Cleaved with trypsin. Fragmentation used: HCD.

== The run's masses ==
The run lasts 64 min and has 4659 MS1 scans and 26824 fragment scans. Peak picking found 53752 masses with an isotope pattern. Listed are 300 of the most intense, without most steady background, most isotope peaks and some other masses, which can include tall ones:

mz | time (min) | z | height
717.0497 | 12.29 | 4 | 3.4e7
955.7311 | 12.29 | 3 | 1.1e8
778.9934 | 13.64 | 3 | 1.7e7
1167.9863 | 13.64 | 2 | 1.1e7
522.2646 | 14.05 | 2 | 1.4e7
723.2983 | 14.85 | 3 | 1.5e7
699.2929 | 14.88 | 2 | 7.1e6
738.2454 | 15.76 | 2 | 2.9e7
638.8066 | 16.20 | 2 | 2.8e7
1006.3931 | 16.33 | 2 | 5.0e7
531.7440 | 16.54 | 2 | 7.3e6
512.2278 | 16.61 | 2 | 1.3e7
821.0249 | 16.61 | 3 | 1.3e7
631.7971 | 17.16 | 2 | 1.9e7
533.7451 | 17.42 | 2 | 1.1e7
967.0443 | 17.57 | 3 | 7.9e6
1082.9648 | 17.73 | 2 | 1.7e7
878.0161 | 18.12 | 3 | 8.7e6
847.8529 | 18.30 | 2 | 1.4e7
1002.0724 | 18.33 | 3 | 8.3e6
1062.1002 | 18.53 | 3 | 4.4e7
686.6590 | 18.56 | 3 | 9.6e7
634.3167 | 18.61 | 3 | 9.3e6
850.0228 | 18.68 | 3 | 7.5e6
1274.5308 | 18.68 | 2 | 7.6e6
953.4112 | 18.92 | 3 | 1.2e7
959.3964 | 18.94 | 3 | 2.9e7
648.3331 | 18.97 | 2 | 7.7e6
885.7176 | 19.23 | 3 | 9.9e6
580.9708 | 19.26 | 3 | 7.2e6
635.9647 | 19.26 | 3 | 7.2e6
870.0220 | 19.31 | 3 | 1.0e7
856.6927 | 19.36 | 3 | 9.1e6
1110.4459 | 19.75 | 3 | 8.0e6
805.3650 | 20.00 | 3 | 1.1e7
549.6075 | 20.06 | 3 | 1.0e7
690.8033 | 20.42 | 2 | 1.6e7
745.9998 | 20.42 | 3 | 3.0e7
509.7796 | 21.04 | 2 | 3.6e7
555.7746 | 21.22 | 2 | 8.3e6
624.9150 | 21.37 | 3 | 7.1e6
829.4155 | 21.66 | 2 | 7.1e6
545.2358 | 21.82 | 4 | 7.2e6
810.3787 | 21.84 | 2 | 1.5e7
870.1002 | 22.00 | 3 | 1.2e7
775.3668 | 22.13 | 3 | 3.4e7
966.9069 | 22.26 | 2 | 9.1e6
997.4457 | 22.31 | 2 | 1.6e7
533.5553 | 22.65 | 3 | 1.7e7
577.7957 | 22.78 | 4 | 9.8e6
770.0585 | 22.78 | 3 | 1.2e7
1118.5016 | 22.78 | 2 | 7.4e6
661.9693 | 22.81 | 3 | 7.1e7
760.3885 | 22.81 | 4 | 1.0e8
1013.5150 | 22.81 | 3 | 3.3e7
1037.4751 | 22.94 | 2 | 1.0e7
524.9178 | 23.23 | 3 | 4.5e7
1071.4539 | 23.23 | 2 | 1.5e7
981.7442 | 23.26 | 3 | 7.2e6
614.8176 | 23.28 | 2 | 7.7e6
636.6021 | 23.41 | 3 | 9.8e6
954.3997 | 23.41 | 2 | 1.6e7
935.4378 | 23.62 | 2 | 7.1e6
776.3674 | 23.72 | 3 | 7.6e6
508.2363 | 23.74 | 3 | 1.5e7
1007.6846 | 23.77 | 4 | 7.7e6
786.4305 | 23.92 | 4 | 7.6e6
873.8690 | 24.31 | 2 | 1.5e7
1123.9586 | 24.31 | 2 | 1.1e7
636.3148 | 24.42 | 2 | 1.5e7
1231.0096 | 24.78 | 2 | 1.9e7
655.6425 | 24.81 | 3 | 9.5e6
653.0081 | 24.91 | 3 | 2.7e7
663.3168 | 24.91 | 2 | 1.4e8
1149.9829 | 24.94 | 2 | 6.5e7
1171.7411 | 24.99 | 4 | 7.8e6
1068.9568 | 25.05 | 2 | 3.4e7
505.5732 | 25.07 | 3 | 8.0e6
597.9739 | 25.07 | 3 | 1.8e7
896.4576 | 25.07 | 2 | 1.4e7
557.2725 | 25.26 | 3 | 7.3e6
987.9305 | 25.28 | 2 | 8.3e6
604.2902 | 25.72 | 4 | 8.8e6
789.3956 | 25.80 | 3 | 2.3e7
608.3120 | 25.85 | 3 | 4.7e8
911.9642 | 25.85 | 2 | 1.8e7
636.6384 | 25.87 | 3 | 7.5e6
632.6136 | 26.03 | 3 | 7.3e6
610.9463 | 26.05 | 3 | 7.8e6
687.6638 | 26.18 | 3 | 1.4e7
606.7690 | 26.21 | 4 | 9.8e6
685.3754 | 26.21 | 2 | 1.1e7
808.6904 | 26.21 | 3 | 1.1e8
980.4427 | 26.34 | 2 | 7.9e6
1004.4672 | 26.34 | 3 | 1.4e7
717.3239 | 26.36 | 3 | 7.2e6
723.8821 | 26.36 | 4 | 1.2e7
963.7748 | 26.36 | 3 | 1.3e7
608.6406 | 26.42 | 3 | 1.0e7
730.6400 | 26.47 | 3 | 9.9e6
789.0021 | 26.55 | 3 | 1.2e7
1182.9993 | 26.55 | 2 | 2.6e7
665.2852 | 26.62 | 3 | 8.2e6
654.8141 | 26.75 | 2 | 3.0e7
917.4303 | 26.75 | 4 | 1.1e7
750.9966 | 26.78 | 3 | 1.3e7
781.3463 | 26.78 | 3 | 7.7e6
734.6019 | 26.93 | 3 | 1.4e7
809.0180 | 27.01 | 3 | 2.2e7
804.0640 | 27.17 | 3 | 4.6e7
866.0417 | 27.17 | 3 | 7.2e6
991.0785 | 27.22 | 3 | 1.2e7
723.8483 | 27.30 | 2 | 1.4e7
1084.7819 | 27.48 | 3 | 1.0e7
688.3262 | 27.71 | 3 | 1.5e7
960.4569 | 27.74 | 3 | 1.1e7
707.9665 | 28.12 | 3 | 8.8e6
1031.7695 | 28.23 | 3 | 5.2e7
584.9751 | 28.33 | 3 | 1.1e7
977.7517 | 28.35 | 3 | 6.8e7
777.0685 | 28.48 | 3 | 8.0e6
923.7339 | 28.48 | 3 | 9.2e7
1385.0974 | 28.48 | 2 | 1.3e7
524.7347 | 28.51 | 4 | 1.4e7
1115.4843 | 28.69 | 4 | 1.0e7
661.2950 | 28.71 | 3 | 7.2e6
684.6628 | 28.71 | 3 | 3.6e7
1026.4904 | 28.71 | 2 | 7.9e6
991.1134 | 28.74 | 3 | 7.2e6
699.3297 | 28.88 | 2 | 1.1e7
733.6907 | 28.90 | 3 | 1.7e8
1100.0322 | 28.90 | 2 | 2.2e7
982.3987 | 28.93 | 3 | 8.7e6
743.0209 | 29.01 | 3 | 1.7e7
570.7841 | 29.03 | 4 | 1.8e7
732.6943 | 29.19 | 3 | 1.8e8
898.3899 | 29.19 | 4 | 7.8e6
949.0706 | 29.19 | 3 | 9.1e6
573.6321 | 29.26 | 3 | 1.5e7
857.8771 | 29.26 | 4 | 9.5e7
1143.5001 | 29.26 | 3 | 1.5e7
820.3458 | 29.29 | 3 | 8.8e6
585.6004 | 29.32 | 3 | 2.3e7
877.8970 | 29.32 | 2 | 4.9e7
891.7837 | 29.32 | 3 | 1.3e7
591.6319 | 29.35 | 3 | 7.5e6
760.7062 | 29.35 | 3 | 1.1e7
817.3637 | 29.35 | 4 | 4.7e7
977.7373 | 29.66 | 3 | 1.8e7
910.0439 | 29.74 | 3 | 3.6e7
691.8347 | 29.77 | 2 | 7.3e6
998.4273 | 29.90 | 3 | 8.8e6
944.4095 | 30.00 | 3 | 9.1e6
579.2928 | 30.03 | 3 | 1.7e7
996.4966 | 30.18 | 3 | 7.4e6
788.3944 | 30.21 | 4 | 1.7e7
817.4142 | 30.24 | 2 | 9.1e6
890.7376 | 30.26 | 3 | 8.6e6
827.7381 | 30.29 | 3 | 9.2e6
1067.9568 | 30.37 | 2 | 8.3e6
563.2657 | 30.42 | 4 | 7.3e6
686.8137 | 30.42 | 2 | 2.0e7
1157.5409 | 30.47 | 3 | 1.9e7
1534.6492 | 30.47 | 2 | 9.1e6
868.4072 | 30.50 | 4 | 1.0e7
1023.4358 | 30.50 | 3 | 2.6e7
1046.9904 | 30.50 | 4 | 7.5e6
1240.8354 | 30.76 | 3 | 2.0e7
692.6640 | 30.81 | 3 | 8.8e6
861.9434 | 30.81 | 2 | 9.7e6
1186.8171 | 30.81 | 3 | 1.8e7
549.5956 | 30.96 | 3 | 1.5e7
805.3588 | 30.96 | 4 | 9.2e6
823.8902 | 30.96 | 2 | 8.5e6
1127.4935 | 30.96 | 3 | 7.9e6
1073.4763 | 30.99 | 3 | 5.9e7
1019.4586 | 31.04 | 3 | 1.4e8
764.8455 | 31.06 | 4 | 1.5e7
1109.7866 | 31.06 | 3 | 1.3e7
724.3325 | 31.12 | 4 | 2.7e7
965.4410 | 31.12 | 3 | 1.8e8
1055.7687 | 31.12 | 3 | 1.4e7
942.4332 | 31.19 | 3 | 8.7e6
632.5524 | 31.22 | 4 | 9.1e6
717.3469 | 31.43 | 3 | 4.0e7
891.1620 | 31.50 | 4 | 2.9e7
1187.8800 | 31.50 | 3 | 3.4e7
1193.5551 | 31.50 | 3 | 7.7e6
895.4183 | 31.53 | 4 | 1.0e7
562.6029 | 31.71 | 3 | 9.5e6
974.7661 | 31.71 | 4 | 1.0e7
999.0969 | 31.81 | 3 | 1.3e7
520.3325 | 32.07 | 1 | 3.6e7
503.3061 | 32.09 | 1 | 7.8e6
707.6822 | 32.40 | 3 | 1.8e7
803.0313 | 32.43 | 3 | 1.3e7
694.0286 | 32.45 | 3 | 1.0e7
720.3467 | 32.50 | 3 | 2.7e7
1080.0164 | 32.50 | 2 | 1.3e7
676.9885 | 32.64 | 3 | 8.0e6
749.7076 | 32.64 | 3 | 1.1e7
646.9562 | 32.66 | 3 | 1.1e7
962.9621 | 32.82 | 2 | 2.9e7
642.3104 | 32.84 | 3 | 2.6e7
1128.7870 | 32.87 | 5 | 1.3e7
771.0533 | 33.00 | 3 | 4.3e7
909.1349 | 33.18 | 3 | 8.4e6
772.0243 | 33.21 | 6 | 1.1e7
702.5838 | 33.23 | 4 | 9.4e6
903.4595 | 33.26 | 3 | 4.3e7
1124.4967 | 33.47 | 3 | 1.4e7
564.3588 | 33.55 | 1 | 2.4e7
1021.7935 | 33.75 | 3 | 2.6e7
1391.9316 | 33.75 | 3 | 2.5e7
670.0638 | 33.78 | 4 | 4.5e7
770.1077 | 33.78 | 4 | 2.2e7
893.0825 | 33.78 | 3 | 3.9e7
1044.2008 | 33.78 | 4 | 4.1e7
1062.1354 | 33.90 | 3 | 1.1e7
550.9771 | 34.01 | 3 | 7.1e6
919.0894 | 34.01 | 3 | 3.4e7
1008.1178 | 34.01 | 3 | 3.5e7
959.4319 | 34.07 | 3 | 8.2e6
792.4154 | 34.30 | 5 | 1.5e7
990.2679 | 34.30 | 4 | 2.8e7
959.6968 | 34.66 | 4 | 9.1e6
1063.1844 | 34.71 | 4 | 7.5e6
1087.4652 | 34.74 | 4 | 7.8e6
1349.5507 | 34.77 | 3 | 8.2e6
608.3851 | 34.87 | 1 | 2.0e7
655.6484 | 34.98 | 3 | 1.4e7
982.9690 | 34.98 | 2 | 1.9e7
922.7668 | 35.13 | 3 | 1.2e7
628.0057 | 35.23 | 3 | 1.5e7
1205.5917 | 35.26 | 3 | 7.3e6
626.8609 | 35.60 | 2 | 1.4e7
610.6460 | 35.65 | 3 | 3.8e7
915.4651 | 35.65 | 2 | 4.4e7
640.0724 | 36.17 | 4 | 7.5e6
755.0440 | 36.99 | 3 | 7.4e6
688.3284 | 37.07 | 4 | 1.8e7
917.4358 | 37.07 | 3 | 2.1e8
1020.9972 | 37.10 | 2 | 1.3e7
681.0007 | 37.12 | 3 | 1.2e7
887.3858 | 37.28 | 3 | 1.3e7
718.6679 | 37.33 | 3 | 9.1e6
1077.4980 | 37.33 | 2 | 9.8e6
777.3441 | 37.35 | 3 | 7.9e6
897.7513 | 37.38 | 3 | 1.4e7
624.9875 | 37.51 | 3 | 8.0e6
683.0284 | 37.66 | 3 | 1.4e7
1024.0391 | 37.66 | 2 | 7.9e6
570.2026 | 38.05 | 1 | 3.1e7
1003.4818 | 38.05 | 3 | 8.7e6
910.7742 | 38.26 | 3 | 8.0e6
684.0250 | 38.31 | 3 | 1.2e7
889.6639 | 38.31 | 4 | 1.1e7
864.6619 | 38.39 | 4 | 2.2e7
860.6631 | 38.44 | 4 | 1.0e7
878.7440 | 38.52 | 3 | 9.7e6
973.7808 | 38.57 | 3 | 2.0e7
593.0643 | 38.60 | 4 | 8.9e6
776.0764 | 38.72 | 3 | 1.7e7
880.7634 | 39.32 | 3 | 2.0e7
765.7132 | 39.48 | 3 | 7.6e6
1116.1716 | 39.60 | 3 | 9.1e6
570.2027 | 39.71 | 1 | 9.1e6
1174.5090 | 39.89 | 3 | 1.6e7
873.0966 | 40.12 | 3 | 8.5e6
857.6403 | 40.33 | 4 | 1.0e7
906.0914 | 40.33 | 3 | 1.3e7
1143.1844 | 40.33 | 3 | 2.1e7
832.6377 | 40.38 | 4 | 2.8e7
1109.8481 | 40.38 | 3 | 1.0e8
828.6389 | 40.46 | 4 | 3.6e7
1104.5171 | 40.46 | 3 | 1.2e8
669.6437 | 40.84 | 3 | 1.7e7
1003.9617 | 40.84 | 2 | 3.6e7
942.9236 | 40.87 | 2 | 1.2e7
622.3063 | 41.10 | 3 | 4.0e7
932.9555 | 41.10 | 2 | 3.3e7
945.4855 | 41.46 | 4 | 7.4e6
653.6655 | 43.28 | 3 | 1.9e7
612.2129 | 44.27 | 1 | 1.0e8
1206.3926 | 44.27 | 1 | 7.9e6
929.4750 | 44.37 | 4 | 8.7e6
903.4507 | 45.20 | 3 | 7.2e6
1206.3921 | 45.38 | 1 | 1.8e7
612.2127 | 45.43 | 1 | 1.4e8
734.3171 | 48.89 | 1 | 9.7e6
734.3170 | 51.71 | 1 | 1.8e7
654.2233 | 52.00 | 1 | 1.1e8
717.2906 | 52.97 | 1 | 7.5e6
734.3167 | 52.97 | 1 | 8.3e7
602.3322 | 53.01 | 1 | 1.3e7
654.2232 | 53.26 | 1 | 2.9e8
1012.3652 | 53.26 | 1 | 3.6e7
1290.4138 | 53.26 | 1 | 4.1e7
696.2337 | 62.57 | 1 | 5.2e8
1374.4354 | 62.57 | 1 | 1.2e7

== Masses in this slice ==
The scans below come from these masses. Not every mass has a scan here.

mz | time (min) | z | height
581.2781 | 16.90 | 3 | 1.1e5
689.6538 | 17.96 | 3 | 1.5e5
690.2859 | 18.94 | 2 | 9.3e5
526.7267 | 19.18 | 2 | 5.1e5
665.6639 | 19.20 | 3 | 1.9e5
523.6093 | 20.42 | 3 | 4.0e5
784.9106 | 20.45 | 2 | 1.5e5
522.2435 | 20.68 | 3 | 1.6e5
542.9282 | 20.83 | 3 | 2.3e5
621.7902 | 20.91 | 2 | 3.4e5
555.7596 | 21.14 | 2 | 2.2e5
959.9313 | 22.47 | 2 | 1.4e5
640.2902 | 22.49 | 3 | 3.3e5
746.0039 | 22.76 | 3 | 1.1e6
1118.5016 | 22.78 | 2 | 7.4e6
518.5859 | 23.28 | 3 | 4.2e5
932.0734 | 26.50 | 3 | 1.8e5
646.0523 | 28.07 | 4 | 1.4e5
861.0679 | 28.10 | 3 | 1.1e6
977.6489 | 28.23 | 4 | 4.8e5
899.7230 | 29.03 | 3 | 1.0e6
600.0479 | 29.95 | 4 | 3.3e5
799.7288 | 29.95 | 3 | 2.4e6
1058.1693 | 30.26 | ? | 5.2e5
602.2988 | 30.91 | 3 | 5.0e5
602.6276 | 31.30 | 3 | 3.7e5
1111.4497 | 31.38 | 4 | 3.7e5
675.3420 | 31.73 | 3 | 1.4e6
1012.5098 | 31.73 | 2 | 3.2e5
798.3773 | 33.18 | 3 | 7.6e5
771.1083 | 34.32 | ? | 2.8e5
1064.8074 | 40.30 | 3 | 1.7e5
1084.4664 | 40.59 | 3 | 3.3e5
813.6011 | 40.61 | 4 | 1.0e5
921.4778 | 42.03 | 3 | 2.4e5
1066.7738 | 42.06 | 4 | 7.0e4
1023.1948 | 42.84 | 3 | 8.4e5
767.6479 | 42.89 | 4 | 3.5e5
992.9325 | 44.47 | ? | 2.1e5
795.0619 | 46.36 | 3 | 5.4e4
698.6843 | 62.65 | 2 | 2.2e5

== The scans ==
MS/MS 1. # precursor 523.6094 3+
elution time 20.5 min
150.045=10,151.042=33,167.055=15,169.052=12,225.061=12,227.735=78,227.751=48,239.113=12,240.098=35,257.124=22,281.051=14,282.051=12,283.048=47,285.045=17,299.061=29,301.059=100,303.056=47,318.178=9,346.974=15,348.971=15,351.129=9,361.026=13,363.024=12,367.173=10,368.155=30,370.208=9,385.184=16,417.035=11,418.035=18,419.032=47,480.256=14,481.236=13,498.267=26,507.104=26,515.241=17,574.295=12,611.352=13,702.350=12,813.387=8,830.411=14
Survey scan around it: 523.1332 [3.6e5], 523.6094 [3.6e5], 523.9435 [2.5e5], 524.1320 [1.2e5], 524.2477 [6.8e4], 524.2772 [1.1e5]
Fragment annotation: 318.178 = y3; 574.295 = y5; 702.350 = y6; 830.411 = y7; 257.124 = b2; 385.184 = b3; 498.267 = b4; 611.352 = b5; 813.387 = y7-NH3; 239.113 = b2-H2O; 240.098 = b2-NH3; 367.173 = b3-H2O; 368.155 = b3-NH3; 480.256 = b4-H2O; 481.236 = b4-NH3; 370.208 = internal QQL
Best hit: QQQLLQQQQQGNK (99%)

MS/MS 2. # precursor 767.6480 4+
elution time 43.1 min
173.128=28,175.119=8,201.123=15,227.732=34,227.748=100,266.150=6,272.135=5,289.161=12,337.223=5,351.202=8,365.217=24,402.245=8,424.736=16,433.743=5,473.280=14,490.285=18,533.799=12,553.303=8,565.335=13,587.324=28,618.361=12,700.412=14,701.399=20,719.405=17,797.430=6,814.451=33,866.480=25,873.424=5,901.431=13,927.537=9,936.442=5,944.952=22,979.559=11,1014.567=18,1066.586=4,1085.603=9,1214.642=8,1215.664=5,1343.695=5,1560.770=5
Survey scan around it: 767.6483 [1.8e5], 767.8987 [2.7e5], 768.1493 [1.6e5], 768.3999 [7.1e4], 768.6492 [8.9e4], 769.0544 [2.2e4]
Fragment annotation: 175.119 = y1; 289.161 = y2; 402.245 = y3; 473.280 = y4; 587.324 = y5; 700.412 = y6; 814.451 = y7; 927.537 = y8; 1014.567 = y9; 1085.603 = y10; 1214.642 = y11; 1343.695 = y12; 901.431 = y17²⁺; 944.952 = y18²⁺; 201.123 = b2; 565.335 = b6; 719.405 = b8; 1066.586 = b11; 272.135 = y2-NH3; 797.430 = y7-NH3; 936.442 = y18-NH3²⁺; 701.399 = b8-H2O; 173.128 = a2; 266.150 = internal PPA; 365.217 = internal VPPA
Best hit: TVPPAVPGVTFLSGGQSEEEASLNLNAINR (99%)

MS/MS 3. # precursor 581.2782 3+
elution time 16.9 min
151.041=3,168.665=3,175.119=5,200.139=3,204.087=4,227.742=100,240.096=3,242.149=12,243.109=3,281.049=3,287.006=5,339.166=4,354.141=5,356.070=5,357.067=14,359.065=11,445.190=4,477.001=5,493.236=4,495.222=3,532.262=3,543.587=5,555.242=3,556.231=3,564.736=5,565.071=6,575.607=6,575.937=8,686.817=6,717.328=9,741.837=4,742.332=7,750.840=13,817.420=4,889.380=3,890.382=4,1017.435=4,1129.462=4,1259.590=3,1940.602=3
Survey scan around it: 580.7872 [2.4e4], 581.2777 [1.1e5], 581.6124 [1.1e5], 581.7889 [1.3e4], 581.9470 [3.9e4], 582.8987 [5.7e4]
Fragment annotation: 175.119 = y1; 493.236 = y5; 717.328 = y7; 889.380 = y9; 445.190 = y9²⁺; 1017.435 = y10; 686.817 = y13²⁺; 750.840 = y14²⁺; 543.587 = y15³⁺; 242.149 = b2; 564.736 = y11-NH3²⁺; 741.837 = y14-H2O²⁺; 742.332 = y14-NH3²⁺; 575.607 = parent-NH3³⁺; 575.937 = parent-NH3³⁺ isotope; 890.382 = y9 isotope
Best hit: LQQNLQQGN[Deamidated]HSSGSSR (85%)

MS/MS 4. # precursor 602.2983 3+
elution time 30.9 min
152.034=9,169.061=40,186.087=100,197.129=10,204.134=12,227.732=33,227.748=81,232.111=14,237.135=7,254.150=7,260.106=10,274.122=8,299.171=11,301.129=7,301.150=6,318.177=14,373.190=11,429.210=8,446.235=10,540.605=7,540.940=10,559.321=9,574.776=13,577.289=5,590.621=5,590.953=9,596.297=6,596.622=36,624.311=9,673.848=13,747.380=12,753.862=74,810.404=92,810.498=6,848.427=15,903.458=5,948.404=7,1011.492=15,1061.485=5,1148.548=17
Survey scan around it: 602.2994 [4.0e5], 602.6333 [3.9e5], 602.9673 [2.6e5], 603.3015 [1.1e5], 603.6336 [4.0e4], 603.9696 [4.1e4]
Fragment annotation: 204.134 = y2; 318.177 = y3; 446.235 = y4; 559.321 = y5; 747.380 = y7; 848.427 = y8; 1011.492 = y9; 1148.548 = y10; 574.776 = y10²⁺; 624.311 = y11²⁺; 673.848 = y12²⁺; 753.862 = y13²⁺; 810.404 = y14²⁺; 540.605 = y14³⁺; 186.087 = b2; 299.171 = b3; 301.150 = y3-NH3; 429.210 = y4-NH3; 169.061 = b2-NH3; 596.297 = parent-H2O³⁺; 596.622 = parent-NH3³⁺; 232.111 = internal C[Carbamidomethyl]V-CO; 237.135 = internal VH; 260.106 = internal C[Carbamidomethyl]V; 274.122 = internal IC[Carbamidomethyl]; 301.129 = internal HY; 373.190 = internal IC[Carbamidomethyl]V; 540.940 = y14³⁺ isotope
Best hit: GQIC[Carbamidomethyl]VVHYTGMLQNGK (99%)

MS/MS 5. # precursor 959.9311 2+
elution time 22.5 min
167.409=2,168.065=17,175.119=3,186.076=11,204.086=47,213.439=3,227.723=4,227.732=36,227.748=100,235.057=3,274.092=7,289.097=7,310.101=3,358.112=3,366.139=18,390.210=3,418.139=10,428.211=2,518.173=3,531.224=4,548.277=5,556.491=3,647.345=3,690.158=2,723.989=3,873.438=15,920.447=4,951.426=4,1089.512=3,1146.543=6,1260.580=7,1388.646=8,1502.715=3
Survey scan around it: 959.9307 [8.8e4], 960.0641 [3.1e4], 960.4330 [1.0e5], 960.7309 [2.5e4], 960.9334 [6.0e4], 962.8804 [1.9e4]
Fragment annotation: 175.119 = y1; 390.210 = y3; 548.277 = y5; 647.345 = y6; 873.438 = y8; 1089.512 = y10; 1146.543 = y11; 1260.580 = y12; 1388.646 = y13; 289.097 = b2; 418.139 = b3; 531.224 = b4; 951.426 = parent-NH3²⁺
Best hit: C[Carbamidomethyl]QEIQNGSEPEVSASQR (99%)

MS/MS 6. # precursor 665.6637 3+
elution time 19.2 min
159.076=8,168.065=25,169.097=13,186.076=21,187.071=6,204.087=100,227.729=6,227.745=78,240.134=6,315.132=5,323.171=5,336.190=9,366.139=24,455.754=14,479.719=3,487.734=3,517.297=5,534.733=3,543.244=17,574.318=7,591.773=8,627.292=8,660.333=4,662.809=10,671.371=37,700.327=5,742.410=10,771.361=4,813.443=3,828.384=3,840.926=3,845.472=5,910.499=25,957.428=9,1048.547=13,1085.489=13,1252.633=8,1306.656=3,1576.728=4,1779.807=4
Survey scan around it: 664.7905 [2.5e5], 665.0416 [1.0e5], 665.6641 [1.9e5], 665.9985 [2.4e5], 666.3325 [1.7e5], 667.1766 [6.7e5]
Fragment annotation: 517.297 = y5; 574.318 = y6; 671.371 = y7; 336.190 = y7²⁺; 742.410 = y8; 813.443 = y9; 910.499 = y10; 455.754 = y10²⁺; 840.926 = y16²⁺; 187.071 = b2; 315.132 = b3; 700.327 = b6; 828.384 = b7; 957.428 = b8; 1085.489 = b9; 543.244 = b9²⁺; 591.773 = b10²⁺; 627.292 = b11²⁺; 662.809 = b12²⁺; 534.733 = b9-NH3²⁺; 159.076 = a2; 240.134 = internal PAA; 323.171 = internal APGP
Best hit: DAQAEK[Carbamidomethyl]QEQPAAPGPATTK (55%); or DAQAE[Carbamidomethyl]KQEQPAAPGPATTK (15%)
Too few site-determining ions to place the modification firmly.

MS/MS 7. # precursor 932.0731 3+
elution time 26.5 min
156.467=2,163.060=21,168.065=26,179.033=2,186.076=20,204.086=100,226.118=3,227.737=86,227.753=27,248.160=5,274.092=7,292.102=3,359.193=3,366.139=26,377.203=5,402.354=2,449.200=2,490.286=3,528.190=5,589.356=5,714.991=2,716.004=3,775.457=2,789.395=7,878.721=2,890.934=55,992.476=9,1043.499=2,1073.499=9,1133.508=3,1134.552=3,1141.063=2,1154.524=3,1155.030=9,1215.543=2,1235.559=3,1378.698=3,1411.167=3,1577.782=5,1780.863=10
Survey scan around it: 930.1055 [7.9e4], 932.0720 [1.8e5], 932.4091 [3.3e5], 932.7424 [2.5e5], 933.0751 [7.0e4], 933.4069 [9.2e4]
Fragment annotation: 248.160 = y2; 377.203 = y3; 490.286 = y4; 589.356 = y5; 775.457 = y7; 359.193 = y3-H2O; 168.065 = HexNAc-2H2O; 186.076 = HexNAc-H2O; 204.086 = HexNAc; 366.139 = HexHexNAc; 528.190 = Hex2HexNAc; 716.004 = Y3³⁺; 789.395 = Y0²⁺; 890.934 = Y1²⁺; 992.476 = Y2²⁺; 1073.499 = Y3²⁺; 1154.524 = Y4²⁺; 1235.559 = Y5²⁺; 1577.782 = Y0; 1780.863 = Y1
Best hit: VGMDGTNQSVVIETK, glycosylated (about 1216 Da of glycan, composition uncertain) (90%)

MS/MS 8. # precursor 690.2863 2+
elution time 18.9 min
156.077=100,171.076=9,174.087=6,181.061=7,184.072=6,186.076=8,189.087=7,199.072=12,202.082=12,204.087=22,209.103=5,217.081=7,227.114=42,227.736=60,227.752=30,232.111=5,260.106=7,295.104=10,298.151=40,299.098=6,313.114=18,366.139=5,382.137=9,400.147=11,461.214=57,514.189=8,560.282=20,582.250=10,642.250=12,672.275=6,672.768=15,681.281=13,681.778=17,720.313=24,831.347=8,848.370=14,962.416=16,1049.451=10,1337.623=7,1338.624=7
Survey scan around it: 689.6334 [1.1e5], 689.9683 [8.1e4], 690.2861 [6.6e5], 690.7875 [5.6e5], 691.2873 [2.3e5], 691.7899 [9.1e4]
Fragment annotation: 156.077 = y1; 227.114 = y2; 298.151 = y3; 461.214 = y4; 560.282 = y5; 720.313 = y6; 848.370 = y7; 962.416 = y8; 1049.451 = y9; 582.250 = y10²⁺; 217.081 = b2; 209.103 = y2-H2O; 831.347 = y7-NH3; 199.072 = b2-H2O; 313.114 = b3-H2O; 400.147 = b4-H2O; 514.189 = b5-H2O; 642.250 = b6-H2O; 189.087 = a2; 681.281 = parent-H2O²⁺; 681.778 = parent-NH3²⁺; 174.087 = internal SN-CO; 184.072 = internal SN-H2O; 202.082 = internal SN; 232.111 = internal C[Carbamidomethyl]V-CO; 260.106 = internal C[Carbamidomethyl]V
Best hit: ESNSNQC[Carbamidomethyl]VYAAH (99%)

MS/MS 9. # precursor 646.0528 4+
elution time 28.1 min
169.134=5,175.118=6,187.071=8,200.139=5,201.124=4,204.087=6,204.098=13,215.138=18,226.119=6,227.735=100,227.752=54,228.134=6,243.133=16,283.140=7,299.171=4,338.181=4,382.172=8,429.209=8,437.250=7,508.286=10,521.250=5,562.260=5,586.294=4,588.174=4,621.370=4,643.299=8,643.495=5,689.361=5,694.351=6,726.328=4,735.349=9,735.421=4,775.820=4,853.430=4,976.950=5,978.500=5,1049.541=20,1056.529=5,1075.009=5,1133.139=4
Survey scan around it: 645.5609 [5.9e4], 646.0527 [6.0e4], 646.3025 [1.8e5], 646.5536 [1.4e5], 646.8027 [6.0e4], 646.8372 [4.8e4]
Fragment annotation: 204.098 = y2; 429.209 = y4; 694.351 = y7; 1056.529 = y10; 735.349 = y14²⁺; 562.260 = b5; 187.071 = y2-NH3; 382.172 = b4-NH3
Best hit: QQAAYYAQTSPQGMPQHPPAPQGQ (90%)

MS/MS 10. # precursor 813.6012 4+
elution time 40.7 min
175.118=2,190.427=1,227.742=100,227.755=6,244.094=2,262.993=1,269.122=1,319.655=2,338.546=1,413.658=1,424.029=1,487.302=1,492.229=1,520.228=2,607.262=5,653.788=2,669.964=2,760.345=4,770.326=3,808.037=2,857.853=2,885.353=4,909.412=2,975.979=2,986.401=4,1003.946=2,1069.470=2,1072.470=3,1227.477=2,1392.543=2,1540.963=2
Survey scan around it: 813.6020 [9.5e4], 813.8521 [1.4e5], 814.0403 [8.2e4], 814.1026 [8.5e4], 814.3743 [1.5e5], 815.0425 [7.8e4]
Fragment annotation: 175.118 = y1; 520.228 = y4; 607.262 = y5; 770.326 = y6; 885.353 = y7; 986.401 = y8; 909.412 = b9; 1072.470 = b10; 653.788 = b12²⁺; 760.345 = b14²⁺; 1003.946 = b18²⁺; 1069.470 = b19²⁺; 857.853 = y14-H2O²⁺
Best hit: VSQGHN[Deamidated]GDLYFSNVMLQDMQTDYSC[Carbamidomethyl]NAR (85%)

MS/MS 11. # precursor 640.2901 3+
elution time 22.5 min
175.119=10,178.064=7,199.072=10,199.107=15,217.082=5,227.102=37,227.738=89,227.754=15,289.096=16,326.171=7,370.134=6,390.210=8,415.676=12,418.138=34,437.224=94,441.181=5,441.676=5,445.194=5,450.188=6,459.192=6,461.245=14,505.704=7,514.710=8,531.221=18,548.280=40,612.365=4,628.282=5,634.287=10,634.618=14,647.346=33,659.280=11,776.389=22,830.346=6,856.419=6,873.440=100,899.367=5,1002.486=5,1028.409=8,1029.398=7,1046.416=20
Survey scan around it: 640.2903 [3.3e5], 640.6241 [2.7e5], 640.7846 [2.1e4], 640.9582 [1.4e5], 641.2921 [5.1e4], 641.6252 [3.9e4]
Same neutral mass as scan 5, at another charge and at about the same time. Shared peaks include that scan's b2, b3, b4, y1, y3, y5, y6 and y8.
Fragment annotation: 175.119 = y1; 390.210 = y3; 461.245 = y4; 548.280 = y5; 647.346 = y6; 776.389 = y7; 873.440 = y8; 437.224 = y8²⁺; 1002.486 = y9; 289.096 = b2; 418.138 = b3; 531.221 = b4; 659.280 = b5; 830.346 = b7; 1046.416 = b9; 856.419 = y8-NH3; 899.367 = b8-H2O; 1028.409 = b9-H2O; 1029.398 = b9-NH3; 634.287 = parent-H2O³⁺; 634.618 = parent-NH3³⁺; 199.072 = internal SE-H2O; 199.107 = internal EP-CO; 217.082 = internal SE; 227.102 = internal EP; 326.171 = internal PEV
Best hit: C[Carbamidomethyl]QEIQNGSEPEVSASQR (99%)

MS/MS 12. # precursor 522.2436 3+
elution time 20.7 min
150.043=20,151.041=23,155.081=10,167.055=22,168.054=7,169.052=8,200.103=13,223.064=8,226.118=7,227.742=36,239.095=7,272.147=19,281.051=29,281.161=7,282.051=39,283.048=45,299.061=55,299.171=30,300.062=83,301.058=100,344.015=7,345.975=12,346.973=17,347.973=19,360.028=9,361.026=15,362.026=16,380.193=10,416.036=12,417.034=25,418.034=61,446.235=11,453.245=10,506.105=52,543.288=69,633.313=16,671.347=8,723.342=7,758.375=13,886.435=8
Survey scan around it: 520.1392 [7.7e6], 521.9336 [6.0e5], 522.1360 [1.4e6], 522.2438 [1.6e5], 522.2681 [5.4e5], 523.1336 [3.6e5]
Fragment annotation: nothing assigned
Best hit: HYVESASAQSGC[Carbamidomethyl]LR (60%)
Looks chimeric with: QAVPGPQQSQPPSSR (3+), giving 200.103 = b2; 299.171 = b3; 446.235 = y4; 453.245 = b5; 543.288 = y5; 671.347 = y6; 758.375 = y7; 886.435 = y8

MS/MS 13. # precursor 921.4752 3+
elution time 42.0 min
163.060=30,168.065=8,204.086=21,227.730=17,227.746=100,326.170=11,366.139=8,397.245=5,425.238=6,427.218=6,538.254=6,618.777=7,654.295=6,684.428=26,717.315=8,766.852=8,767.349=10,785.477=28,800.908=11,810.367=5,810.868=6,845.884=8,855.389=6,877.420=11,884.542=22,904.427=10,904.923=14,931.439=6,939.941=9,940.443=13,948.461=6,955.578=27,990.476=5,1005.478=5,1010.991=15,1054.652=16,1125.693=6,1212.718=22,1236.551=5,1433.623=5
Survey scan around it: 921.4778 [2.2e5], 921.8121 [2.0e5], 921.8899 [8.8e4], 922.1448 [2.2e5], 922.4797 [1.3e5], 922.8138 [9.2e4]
Fragment annotation: 684.428 = y6; 785.477 = y7; 884.542 = y8; 955.578 = y9; 1054.652 = y10; 1125.693 = y11; 1212.718 = y12; 877.420 = b8; 948.461 = b9; 1005.478 = b10; 1236.551 = b12; 618.777 = b12²⁺; 654.295 = b13²⁺; 904.427 = b19²⁺; 939.941 = b20²⁺; 1433.623 = b15-H2O; 717.315 = b15-H2O²⁺; 766.852 = b16-H2O²⁺; 810.367 = b17-H2O²⁺; 845.884 = b18-H2O²⁺; 326.170 = internal PLD; 425.238 = internal PLDV; 427.218 = internal TPLD; 767.349 = b16-H2O²⁺ isotope; 810.868 = b17-H2O²⁺ isotope; 904.923 = b19²⁺ isotope; 940.443 = b20²⁺ isotope
Best hit: ASFTHSFVAGC[Carbamidomethyl]AAGSVSAVAVTPLDVLK (90%)

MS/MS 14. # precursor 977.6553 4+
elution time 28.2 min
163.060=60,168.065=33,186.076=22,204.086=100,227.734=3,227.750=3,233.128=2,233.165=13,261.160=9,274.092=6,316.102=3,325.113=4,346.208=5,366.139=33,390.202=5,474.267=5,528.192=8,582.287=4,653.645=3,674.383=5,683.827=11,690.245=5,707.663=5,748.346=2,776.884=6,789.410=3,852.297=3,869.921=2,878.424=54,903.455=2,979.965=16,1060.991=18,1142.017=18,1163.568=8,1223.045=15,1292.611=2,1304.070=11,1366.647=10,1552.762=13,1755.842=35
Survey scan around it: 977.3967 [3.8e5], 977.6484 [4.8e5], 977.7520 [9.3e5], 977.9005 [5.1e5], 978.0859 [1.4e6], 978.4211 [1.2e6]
Fragment annotation: 346.208 = y3; 474.267 = y4; 674.383 = y6; 789.410 = y7; 903.455 = y8; 1163.568 = y10; 582.287 = y10²⁺; 1292.611 = y11; 261.160 = b2; 390.202 = b3; 233.165 = a2; 168.065 = HexNAc-2H2O; 186.076 = HexNAc-H2O; 204.086 = HexNAc; 366.139 = HexHexNAc; 528.192 = Hex2HexNAc; 653.645 = Y2³⁺; 707.663 = Y3³⁺; 776.884 = Y0²⁺; 878.424 = Y1²⁺; 979.965 = Y2²⁺; 1060.991 = Y3²⁺; 1142.017 = Y4²⁺; 1223.045 = Y5²⁺; 1552.762 = Y0; 1755.842 = Y1
Best hit: FLEPYNDSIQAQK with an N-glycan of about 2353 Da, composition not settled, taking the precursor as the M+2 isotope peak (90%)

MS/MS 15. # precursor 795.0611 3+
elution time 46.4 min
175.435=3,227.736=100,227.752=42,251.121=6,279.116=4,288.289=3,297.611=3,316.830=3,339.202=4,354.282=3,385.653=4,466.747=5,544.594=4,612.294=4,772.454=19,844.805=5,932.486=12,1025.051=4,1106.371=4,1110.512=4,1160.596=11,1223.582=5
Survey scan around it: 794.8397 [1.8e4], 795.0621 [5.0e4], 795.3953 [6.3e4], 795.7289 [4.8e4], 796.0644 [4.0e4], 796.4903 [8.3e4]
Fragment annotation: 772.454 = y8; 932.486 = y9; 466.747 = y9²⁺; 1160.596 = y11; 279.116 = b2; 1223.582 = b11; 251.121 = a2
Best hit: MFMSELSGNIIDIC[Carbamidomethyl]PVGALTSK (60%)

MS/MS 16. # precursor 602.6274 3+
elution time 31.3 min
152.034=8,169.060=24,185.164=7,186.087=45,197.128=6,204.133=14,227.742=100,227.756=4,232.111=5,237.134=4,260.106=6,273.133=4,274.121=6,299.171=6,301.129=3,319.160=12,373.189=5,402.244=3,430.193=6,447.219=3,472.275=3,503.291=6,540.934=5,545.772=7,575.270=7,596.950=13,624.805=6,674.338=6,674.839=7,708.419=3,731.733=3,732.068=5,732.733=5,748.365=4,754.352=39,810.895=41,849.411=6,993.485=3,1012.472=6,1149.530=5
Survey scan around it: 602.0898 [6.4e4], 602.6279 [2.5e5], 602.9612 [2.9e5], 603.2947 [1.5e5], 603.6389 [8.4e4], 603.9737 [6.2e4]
Against scan 4, this peptide measures about 0.99 Da heavier. The peaks in common include scan 4's b2, b3 and y2. Shifted by that mass: that scan's y3 to 319.160, y4 to 447.219, y7 to 748.365, y8 to 849.411, y9 to 1012.472.
Fragment annotation: 204.133 = y2; 319.160 = y3; 447.219 = y4; 748.365 = y7; 849.411 = y8; 1012.472 = y9; 1149.530 = y10; 575.270 = y10²⁺; 624.805 = y11²⁺; 674.338 = y12²⁺; 754.352 = y13²⁺; 810.895 = y14²⁺; 540.934 = y14³⁺; 186.087 = b2; 299.171 = b3; 430.193 = y4-NH3; 169.060 = b2-NH3; 596.950 = parent-NH3³⁺; 232.111 = internal C[Carbamidomethyl]V-CO; 237.134 = internal VH; 260.106 = internal C[Carbamidomethyl]V; 273.133 = internal HY-CO; 274.121 = internal IC[Carbamidomethyl]; 301.129 = internal HY; 373.189 = internal IC[Carbamidomethyl]V; 674.839 = y12²⁺ isotope
Best hit: GQIC[Carbamidomethyl]VVHYTGMLQN[Deamidated]GK (99%)

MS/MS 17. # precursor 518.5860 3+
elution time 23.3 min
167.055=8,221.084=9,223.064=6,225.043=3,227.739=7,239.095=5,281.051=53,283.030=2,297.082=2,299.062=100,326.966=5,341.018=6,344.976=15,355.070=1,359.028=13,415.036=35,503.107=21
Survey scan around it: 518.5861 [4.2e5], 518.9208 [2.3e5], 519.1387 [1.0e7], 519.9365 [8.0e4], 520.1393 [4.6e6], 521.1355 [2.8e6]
Fragment annotation: nothing assigned
Best hit: TTATSGESAQAPSAFK (60%)

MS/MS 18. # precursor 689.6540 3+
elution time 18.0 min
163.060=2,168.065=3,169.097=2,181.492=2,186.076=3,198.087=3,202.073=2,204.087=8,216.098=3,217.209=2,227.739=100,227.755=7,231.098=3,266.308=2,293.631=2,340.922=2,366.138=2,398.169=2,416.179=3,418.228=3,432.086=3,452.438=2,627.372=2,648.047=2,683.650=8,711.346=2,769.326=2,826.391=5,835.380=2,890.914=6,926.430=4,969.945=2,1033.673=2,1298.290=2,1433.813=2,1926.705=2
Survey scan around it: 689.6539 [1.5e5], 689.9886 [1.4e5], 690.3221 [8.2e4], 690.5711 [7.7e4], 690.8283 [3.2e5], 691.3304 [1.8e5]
Fragment annotation: 418.228 = y4; 835.380 = y8; 711.346 = y14²⁺; 826.391 = y16²⁺; 890.914 = y17²⁺; 926.430 = y18²⁺; 969.945 = y19²⁺; 216.098 = b3; 416.179 = b5; 198.087 = b3-H2O; 398.169 = b5-H2O; 683.650 = parent-H2O³⁺
Best hit: AGSAETESAAK[Carbamidomethyl]ATTDNSPSSK (35%)

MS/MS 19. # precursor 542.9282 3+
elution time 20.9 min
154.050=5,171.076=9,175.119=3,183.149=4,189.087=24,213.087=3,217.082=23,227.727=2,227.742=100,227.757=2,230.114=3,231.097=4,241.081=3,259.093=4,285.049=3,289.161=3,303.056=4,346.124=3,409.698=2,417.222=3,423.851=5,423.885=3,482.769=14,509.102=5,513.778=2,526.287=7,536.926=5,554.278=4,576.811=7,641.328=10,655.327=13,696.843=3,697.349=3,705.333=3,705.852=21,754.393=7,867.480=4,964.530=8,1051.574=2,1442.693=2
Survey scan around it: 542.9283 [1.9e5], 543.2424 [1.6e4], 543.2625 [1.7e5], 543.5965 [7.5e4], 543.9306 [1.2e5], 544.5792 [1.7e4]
Fragment annotation: 175.119 = y1; 289.161 = y2; 417.222 = y3; 554.278 = y4; 655.327 = y5; 754.393 = y6; 867.480 = y7; 964.530 = y8; 482.769 = y8²⁺; 1051.574 = y9; 526.287 = y9²⁺; 576.811 = y10²⁺; 641.328 = y11²⁺; 705.852 = y12²⁺; 217.082 = b2; 346.124 = b3; 696.843 = y12-H2O²⁺; 189.087 = a2; 536.926 = parent-H2O³⁺; 213.087 = internal ET-H2O; 231.097 = internal ET; 241.081 = internal EE-H2O; 259.093 = internal EE; 697.349 = y12-H2O²⁺ isotope
Best hit: SEEETSPLVTHQNR (99%)

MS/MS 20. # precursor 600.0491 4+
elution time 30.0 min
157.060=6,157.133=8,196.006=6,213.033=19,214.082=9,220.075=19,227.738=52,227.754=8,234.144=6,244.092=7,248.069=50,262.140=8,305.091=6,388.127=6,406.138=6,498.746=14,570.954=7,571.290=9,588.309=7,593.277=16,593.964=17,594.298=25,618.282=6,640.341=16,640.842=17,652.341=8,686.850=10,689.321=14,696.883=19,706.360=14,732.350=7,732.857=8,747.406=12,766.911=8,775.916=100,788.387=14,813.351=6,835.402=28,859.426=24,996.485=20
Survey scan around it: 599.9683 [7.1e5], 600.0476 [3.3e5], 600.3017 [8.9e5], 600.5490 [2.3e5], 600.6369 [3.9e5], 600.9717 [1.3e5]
Fragment annotation: 234.144 = y2; 593.277 = y5; 706.360 = y6; 835.402 = y7; 588.309 = b10²⁺; 652.341 = b11²⁺; 732.350 = b12²⁺; 157.133 = a2; 732.857 = b12²⁺ isotope
Best hit: LAQIHIQQQDQC[Carbamidomethyl]VEITEESK (90%)

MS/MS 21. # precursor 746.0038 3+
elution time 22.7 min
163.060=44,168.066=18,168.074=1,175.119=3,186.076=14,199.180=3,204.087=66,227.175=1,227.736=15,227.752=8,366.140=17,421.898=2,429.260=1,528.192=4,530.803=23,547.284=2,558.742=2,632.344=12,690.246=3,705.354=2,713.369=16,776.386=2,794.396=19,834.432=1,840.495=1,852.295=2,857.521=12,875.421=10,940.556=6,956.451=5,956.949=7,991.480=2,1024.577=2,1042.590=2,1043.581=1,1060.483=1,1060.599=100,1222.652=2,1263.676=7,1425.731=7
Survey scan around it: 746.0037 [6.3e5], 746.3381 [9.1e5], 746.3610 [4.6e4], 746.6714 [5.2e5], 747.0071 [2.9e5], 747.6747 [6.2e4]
Fragment annotation: 175.119 = y1; 227.175 = b2; 199.180 = a2; 168.066 = HexNAc-2H2O; 186.076 = HexNAc-H2O; 204.087 = HexNAc; 366.140 = HexHexNAc; 421.898 = Y2³⁺; 429.260 = Y0²⁺; 528.192 = Hex2HexNAc; 530.803 = Y1²⁺; 632.344 = Y2²⁺; 713.369 = Y3²⁺; 794.396 = Y4²⁺; 857.521 = Y0; 875.421 = Y5²⁺; 1060.599 = Y1; 1263.676 = Y2; 1425.731 = Y3
Best hit: LLN[Glycan:HexNAc2Hex6]QTLR (90%)

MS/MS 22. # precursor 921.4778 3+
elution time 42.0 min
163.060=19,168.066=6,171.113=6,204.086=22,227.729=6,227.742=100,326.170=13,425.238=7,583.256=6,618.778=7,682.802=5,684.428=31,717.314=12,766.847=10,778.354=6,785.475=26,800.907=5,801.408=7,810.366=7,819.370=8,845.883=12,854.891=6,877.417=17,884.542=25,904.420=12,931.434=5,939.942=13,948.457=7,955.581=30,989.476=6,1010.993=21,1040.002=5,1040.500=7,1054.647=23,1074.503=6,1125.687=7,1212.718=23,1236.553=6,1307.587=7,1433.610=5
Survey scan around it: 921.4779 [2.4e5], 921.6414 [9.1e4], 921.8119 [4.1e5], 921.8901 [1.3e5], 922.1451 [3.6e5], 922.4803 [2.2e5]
Same precursor as scan 13 and at about the same time. Recurring here: scan 13's b20²⁺, y6, y7, y8, y9, y10, y11 and y12.
Fragment annotation: 684.428 = y6; 785.475 = y7; 884.542 = y8; 955.581 = y9; 1054.647 = y10; 1125.687 = y11; 1212.718 = y12; 778.354 = b7; 877.417 = b8; 948.457 = b9; 583.256 = b11²⁺; 1236.553 = b12; 618.778 = b12²⁺; 1307.587 = b13; 682.802 = b14²⁺; 819.370 = b17²⁺; 854.891 = b18²⁺; 904.420 = b19²⁺; 939.942 = b20²⁺; 989.476 = b21²⁺; 1040.002 = b22²⁺; 1433.610 = b15-H2O; 717.314 = b15-H2O²⁺; 766.847 = b16-H2O²⁺; 810.366 = b17-H2O²⁺; 845.883 = b18-H2O²⁺; 171.113 = internal VA; 326.170 = internal PLD; 425.238 = internal PLDV; 1040.500 = b22²⁺ isotope
Best hit: ASFTHSFVAGC[Carbamidomethyl]AAGSVSAVAVTPLDVLK (99%)

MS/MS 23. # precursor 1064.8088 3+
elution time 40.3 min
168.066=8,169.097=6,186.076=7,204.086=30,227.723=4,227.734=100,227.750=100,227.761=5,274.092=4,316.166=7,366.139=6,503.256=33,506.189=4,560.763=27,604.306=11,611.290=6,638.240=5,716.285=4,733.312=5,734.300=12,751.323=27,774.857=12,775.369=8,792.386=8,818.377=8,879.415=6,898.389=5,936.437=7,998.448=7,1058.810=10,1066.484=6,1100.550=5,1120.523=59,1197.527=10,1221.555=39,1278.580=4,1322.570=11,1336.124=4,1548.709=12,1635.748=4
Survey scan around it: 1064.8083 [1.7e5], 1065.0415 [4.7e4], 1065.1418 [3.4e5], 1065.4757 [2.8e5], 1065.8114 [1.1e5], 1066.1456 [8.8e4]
Fragment annotation: 503.256 = y5; 604.306 = y6; 792.386 = y8; 879.415 = y9; 936.437 = y10; 1120.523 = y12; 560.763 = y12²⁺; 611.290 = y13²⁺; 1548.709 = y16; 774.857 = y16²⁺; 1635.748 = y17; 818.377 = y17²⁺; 898.389 = y18²⁺; 998.448 = y20²⁺; 638.240 = b6; 751.323 = b7; 1066.484 = b10; 1197.527 = b11; 506.189 = b5-H2O; 733.312 = b7-H2O; 734.300 = b7-NH3; 1058.810 = parent-H2O³⁺; 169.097 = internal PA; 316.166 = internal PAF
Best hit: SGSEYNLPAFMSLC[Carbamidomethyl]SPTETPSGSSTTPSSGR (90%)

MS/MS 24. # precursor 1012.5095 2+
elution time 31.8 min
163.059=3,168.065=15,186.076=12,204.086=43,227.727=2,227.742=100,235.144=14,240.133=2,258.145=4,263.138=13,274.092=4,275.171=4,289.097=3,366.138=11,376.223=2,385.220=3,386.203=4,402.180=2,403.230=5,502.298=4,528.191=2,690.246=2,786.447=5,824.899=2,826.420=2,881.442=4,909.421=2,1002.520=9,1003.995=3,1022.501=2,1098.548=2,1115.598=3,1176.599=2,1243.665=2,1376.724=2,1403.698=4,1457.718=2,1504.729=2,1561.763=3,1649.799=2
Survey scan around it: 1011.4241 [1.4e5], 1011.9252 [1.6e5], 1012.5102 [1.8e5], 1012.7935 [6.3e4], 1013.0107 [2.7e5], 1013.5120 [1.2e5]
Fragment annotation: 275.171 = y2; 403.230 = y3; 502.298 = y4; 786.447 = y7; 1002.520 = y9; 1115.598 = y10; 1243.665 = y11; 1403.698 = y12; 1504.729 = y13; 1561.763 = y14; 824.899 = y15²⁺; 881.442 = y16²⁺; 263.138 = b2; 376.223 = b3; 909.421 = b8; 1022.501 = b9; 258.145 = y2-NH3; 385.220 = y3-H2O; 386.203 = y3-NH3; 235.144 = a2; 1003.995 = parent-NH3²⁺; 402.180 = internal C[Carbamidomethyl]QI
Best hit: YVISGTC[Carbamidomethyl]QISEGNLVQQK (99%)

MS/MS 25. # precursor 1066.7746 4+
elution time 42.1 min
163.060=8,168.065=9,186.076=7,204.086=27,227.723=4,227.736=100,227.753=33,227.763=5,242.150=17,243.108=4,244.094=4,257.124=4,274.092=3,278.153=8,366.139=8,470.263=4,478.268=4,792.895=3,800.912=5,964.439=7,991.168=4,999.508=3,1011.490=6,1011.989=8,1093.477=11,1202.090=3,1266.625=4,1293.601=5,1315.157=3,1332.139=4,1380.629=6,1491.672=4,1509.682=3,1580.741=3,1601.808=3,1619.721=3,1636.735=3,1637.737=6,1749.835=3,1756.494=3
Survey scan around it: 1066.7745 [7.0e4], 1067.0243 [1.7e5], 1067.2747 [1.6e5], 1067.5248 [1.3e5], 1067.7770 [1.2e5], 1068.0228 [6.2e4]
Fragment annotation: 278.153 = y2; 478.268 = y4; 964.439 = y8; 1093.477 = y9; 1293.601 = y11; 1380.629 = y12; 1636.735 = y14; 1749.835 = y15; 242.150 = b2; 470.263 = b4; 999.508 = b9; 1491.672 = y13-NH3; 1619.721 = y14-NH3
Best hit: LQVENSTLNSQSTSLMNQNAQLLIQQSSLENENESIMK (90%)

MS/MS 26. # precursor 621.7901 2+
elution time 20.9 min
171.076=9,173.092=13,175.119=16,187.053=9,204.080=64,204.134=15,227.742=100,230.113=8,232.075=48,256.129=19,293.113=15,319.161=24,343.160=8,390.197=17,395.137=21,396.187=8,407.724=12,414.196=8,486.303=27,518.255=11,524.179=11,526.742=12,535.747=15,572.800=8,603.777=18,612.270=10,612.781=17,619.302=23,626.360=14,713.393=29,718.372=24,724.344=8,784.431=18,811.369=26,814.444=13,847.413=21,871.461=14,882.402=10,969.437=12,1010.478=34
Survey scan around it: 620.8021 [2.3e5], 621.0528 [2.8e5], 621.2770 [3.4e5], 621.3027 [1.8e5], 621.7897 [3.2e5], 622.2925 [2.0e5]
Fragment annotation: 175.119 = y1; 486.303 = y4; 724.344 = y6; 811.369 = y7; 882.402 = y8; 969.437 = y9; 535.747 = y10²⁺; 173.092 = b2; 626.360 = y6-H3PO4; 713.393 = y7-H3PO4; 784.431 = y8-H3PO4; 871.461 = y9-H3PO4; 526.742 = y10-H2O²⁺; 256.129 = b3-H2O; 343.160 = b4-H2O; 414.196 = b5-H2O; 572.800 = parent-H3PO4²⁺; 612.781 = parent-H2O²⁺; 230.113 = internal ASA
Best hit: ATTSASAS[Phospho]PTLR (95%)

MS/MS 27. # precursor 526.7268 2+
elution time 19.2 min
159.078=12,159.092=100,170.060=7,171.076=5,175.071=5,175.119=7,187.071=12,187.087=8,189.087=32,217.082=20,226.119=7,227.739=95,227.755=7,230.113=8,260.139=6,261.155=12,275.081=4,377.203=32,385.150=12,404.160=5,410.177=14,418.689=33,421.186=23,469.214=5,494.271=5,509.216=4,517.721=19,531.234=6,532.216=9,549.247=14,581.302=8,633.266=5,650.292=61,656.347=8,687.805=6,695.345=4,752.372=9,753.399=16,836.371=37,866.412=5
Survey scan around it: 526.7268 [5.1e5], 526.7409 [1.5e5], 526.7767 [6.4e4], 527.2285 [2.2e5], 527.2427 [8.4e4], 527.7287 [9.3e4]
Fragment annotation: 261.155 = y2; 421.186 = y3; 549.247 = y4; 650.292 = y5; 836.371 = y6; 418.689 = y6²⁺; 469.214 = y7²⁺; 217.082 = b2; 404.160 = y3-NH3; 531.234 = y4-H2O; 532.216 = y4-NH3; 633.266 = y5-NH3; 410.177 = y6-NH3²⁺; 385.150 = b3-H2O; 189.087 = a2; 517.721 = parent-H2O²⁺; 230.113 = internal TQ; 275.081 = internal C[Carbamidomethyl]N; 159.092 = W immonium
Best hit: DTWTQC[Carbamidomethyl]NK (99%)
Looks chimeric with: DANGNSFATR (2+), giving 175.119 = y1; 187.071 = b2; 494.271 = y4; 581.302 = y5; 695.345 = y6; 752.372 = y7; 866.412 = y8

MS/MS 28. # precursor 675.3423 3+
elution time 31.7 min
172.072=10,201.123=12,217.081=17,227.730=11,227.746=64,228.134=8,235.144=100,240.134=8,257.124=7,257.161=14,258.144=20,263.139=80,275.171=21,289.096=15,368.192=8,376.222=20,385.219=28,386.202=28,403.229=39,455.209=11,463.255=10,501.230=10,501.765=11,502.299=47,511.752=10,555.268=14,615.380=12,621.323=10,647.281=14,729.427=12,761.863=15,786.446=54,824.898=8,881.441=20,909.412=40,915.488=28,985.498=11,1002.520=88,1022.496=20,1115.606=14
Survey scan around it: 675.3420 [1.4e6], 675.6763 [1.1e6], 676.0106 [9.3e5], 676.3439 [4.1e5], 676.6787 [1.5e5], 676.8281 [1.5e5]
Same neutral mass as scan 24, in a different charge state and at about the same time. The peaks in common include that scan's y2, y3, y4, y7, y9, y10, y15²⁺ and y16²⁺.
Fragment annotation: 275.171 = y2; 403.229 = y3; 502.299 = y4; 615.380 = y5; 729.427 = y6; 786.446 = y7; 915.488 = y8; 1002.520 = y9; 501.765 = y9²⁺; 1115.606 = y10; 824.898 = y15²⁺; 881.441 = y16²⁺; 263.139 = b2; 376.222 = b3; 463.255 = b4; 621.323 = b6; 909.412 = b8; 1022.496 = b9; 257.161 = y2-H2O; 258.144 = y2-NH3; 385.219 = y3-H2O; 386.202 = y3-NH3; 985.498 = y9-NH3; 235.144 = a2; 172.072 = internal GN; 201.123 = internal IS; 217.081 = internal SE; 228.134 = internal NL; 257.124 = internal QQ; 289.096 = internal C[Carbamidomethyl]Q
Best hit: YVISGTC[Carbamidomethyl]QISEGNLVQQK (99%)

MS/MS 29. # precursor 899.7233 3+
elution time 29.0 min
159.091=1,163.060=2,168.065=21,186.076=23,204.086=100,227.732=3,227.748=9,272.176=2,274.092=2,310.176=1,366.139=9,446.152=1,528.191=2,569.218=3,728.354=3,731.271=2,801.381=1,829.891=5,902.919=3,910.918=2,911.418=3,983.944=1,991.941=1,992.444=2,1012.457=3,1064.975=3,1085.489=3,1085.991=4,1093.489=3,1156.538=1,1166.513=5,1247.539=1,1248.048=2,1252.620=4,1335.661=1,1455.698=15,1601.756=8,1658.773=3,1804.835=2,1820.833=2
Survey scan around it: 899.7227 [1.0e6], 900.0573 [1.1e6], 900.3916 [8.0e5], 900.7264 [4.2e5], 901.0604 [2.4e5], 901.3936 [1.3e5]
Fragment annotation: nothing assigned
Best hit: unidentified

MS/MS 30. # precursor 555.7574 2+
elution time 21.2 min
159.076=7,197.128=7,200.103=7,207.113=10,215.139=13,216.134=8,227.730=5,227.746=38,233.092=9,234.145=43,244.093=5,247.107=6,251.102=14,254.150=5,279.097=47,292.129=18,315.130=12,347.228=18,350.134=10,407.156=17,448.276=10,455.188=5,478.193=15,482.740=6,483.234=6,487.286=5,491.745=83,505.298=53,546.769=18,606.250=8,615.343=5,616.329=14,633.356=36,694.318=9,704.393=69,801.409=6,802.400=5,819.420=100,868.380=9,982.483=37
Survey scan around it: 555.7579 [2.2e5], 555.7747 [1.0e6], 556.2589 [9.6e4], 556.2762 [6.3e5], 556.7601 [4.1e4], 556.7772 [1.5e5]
Fragment annotation: 694.318 = y6; 868.380 = y8; 215.139 = a2
Best hit: EISSPSS[Phospho]PVK (10%); or EISS[Phospho]PSSPVK (10%); or EISSPS[Phospho]SPVK (5%)
Too few site-determining ions to place the modification firmly.

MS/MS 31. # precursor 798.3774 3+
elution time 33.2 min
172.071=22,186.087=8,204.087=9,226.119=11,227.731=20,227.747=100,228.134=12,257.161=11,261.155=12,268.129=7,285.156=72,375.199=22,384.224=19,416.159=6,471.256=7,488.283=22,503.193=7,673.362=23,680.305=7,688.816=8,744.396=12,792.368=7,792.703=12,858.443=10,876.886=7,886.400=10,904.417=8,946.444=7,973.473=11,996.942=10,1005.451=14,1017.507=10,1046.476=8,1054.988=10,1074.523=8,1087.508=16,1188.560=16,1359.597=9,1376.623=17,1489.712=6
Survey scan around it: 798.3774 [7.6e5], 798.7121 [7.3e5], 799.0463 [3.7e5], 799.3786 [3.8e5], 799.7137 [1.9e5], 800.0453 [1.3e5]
Fragment annotation: 261.155 = y2; 375.199 = y3; 488.283 = y4; 673.362 = y6; 744.396 = y7; 858.443 = y8; 973.473 = y9; 1087.508 = y10; 1188.560 = y11; 1376.623 = y13; 688.816 = y13²⁺; 1489.712 = y14; 1005.451 = y19²⁺; 1054.988 = y20²⁺; 172.071 = b2; 285.156 = b3; 384.224 = b4; 471.256 = b5; 904.417 = b9; 1017.507 = b10; 1074.523 = b11; 1359.597 = y13-NH3; 680.305 = y13-NH3²⁺; 996.942 = y19-NH3²⁺; 1046.476 = y20-NH3²⁺; 268.129 = b3-NH3; 886.400 = b9-H2O; 257.161 = a3; 792.368 = parent-H2O³⁺; 792.703 = parent-NH3³⁺; 186.087 = internal NA; 228.134 = internal LN
Best hit: NGLVSSC[Carbamidomethyl]SVIGMTNDNAGQLNNK (99%)

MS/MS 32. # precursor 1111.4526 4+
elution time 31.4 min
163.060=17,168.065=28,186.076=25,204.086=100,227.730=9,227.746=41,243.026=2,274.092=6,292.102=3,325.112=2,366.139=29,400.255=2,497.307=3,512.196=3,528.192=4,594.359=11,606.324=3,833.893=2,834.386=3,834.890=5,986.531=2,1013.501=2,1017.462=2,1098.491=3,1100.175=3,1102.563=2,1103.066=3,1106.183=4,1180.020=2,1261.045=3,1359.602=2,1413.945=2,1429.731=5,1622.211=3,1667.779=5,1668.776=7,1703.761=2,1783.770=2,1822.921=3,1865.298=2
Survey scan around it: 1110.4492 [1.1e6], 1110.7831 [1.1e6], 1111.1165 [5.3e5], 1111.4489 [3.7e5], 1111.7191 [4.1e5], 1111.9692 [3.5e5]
Fragment annotation: nothing assigned
Best hit: unknown

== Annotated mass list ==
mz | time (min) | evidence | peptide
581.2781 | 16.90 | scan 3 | LQQNLQQGN[Deamidated]HSSGSSR
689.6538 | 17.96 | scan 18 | AGSAETESAAK[Carbamidomethyl]ATTDNSPSSK (only a guess)
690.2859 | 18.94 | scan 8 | ESNSNQC[Carbamidomethyl]VYAAH
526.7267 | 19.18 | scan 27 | DTWTQC[Carbamidomethyl]NK
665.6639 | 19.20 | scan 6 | DAQAEK[Carbamidomethyl]QEQPAAPGPATTK (uncertain)
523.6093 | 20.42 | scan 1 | QQQLLQQQQQGNK
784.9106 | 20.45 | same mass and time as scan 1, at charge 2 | QQQLLQQQQQGNK
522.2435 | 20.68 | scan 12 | HYVESASAQSGC[Carbamidomethyl]LR (uncertain)
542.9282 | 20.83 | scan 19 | SEEETSPLVTHQNR
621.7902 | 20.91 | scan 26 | ATTSASAS[Phospho]PTLR
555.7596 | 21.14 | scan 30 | EISSPSS[Phospho]PVK (only a guess)
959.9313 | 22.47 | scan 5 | C[Carbamidomethyl]QEIQNGSEPEVSASQR
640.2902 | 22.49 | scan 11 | C[Carbamidomethyl]QEIQNGSEPEVSASQR
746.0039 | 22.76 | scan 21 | LLN[Glycan:HexNAc2Hex6]QTLR
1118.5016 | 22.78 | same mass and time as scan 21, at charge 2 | LLN[Glycan:HexNAc2Hex6]QTLR
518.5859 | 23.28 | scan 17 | TTATSGESAQAPSAFK (uncertain)
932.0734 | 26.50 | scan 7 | VGMDGTNQSVVIETK, glycosylated (about 1216 Da of glycan, composition uncertain)
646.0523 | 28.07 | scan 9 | QQAAYYAQTSPQGMPQHPPAPQGQ
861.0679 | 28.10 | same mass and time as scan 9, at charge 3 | QQAAYYAQTSPQGMPQHPPAPQGQ
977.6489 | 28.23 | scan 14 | FLEPYNDSIQAQK with an N-glycan of about 2353 Da, composition not settled, taking the precursor as the M+2 isotope peak
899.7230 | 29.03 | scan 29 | unassigned
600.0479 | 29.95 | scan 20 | LAQIHIQQQDQC[Carbamidomethyl]VEITEESK
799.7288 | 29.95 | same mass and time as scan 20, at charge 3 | LAQIHIQQQDQC[Carbamidomethyl]VEITEESK
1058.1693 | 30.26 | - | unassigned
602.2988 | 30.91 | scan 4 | GQIC[Carbamidomethyl]VVHYTGMLQNGK
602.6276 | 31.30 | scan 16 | GQIC[Carbamidomethyl]VVHYTGMLQN[Deamidated]GK
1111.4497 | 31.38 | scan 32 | unassigned
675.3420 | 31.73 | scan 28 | YVISGTC[Carbamidomethyl]QISEGNLVQQK
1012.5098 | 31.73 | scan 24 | YVISGTC[Carbamidomethyl]QISEGNLVQQK
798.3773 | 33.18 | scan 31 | NGLVSSC[Carbamidomethyl]SVIGMTNDNAGQLNNK
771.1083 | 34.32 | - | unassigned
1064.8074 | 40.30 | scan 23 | SGSEYNLPAFMSLC[Carbamidomethyl]SPTETPSGSSTTPSSGR
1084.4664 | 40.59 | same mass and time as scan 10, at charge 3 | VSQGHN[Deamidated]GDLYFSNVMLQDMQTDYSC[Carbamidomethyl]NAR
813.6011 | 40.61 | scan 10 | VSQGHN[Deamidated]GDLYFSNVMLQDMQTDYSC[Carbamidomethyl]NAR
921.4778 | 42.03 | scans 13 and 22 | ASFTHSFVAGC[Carbamidomethyl]AAGSVSAVAVTPLDVLK
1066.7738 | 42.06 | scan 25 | LQVENSTLNSQSTSLMNQNAQLLIQQSSLENENESIMK
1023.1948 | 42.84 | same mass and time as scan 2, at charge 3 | TVPPAVPGVTFLSGGQSEEEASLNLNAINR
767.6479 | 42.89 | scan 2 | TVPPAVPGVTFLSGGQSEEEASLNLNAINR
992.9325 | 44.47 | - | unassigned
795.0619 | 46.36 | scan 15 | MFMSELSGNIIDIC[Carbamidomethyl]PVGALTSK (uncertain)
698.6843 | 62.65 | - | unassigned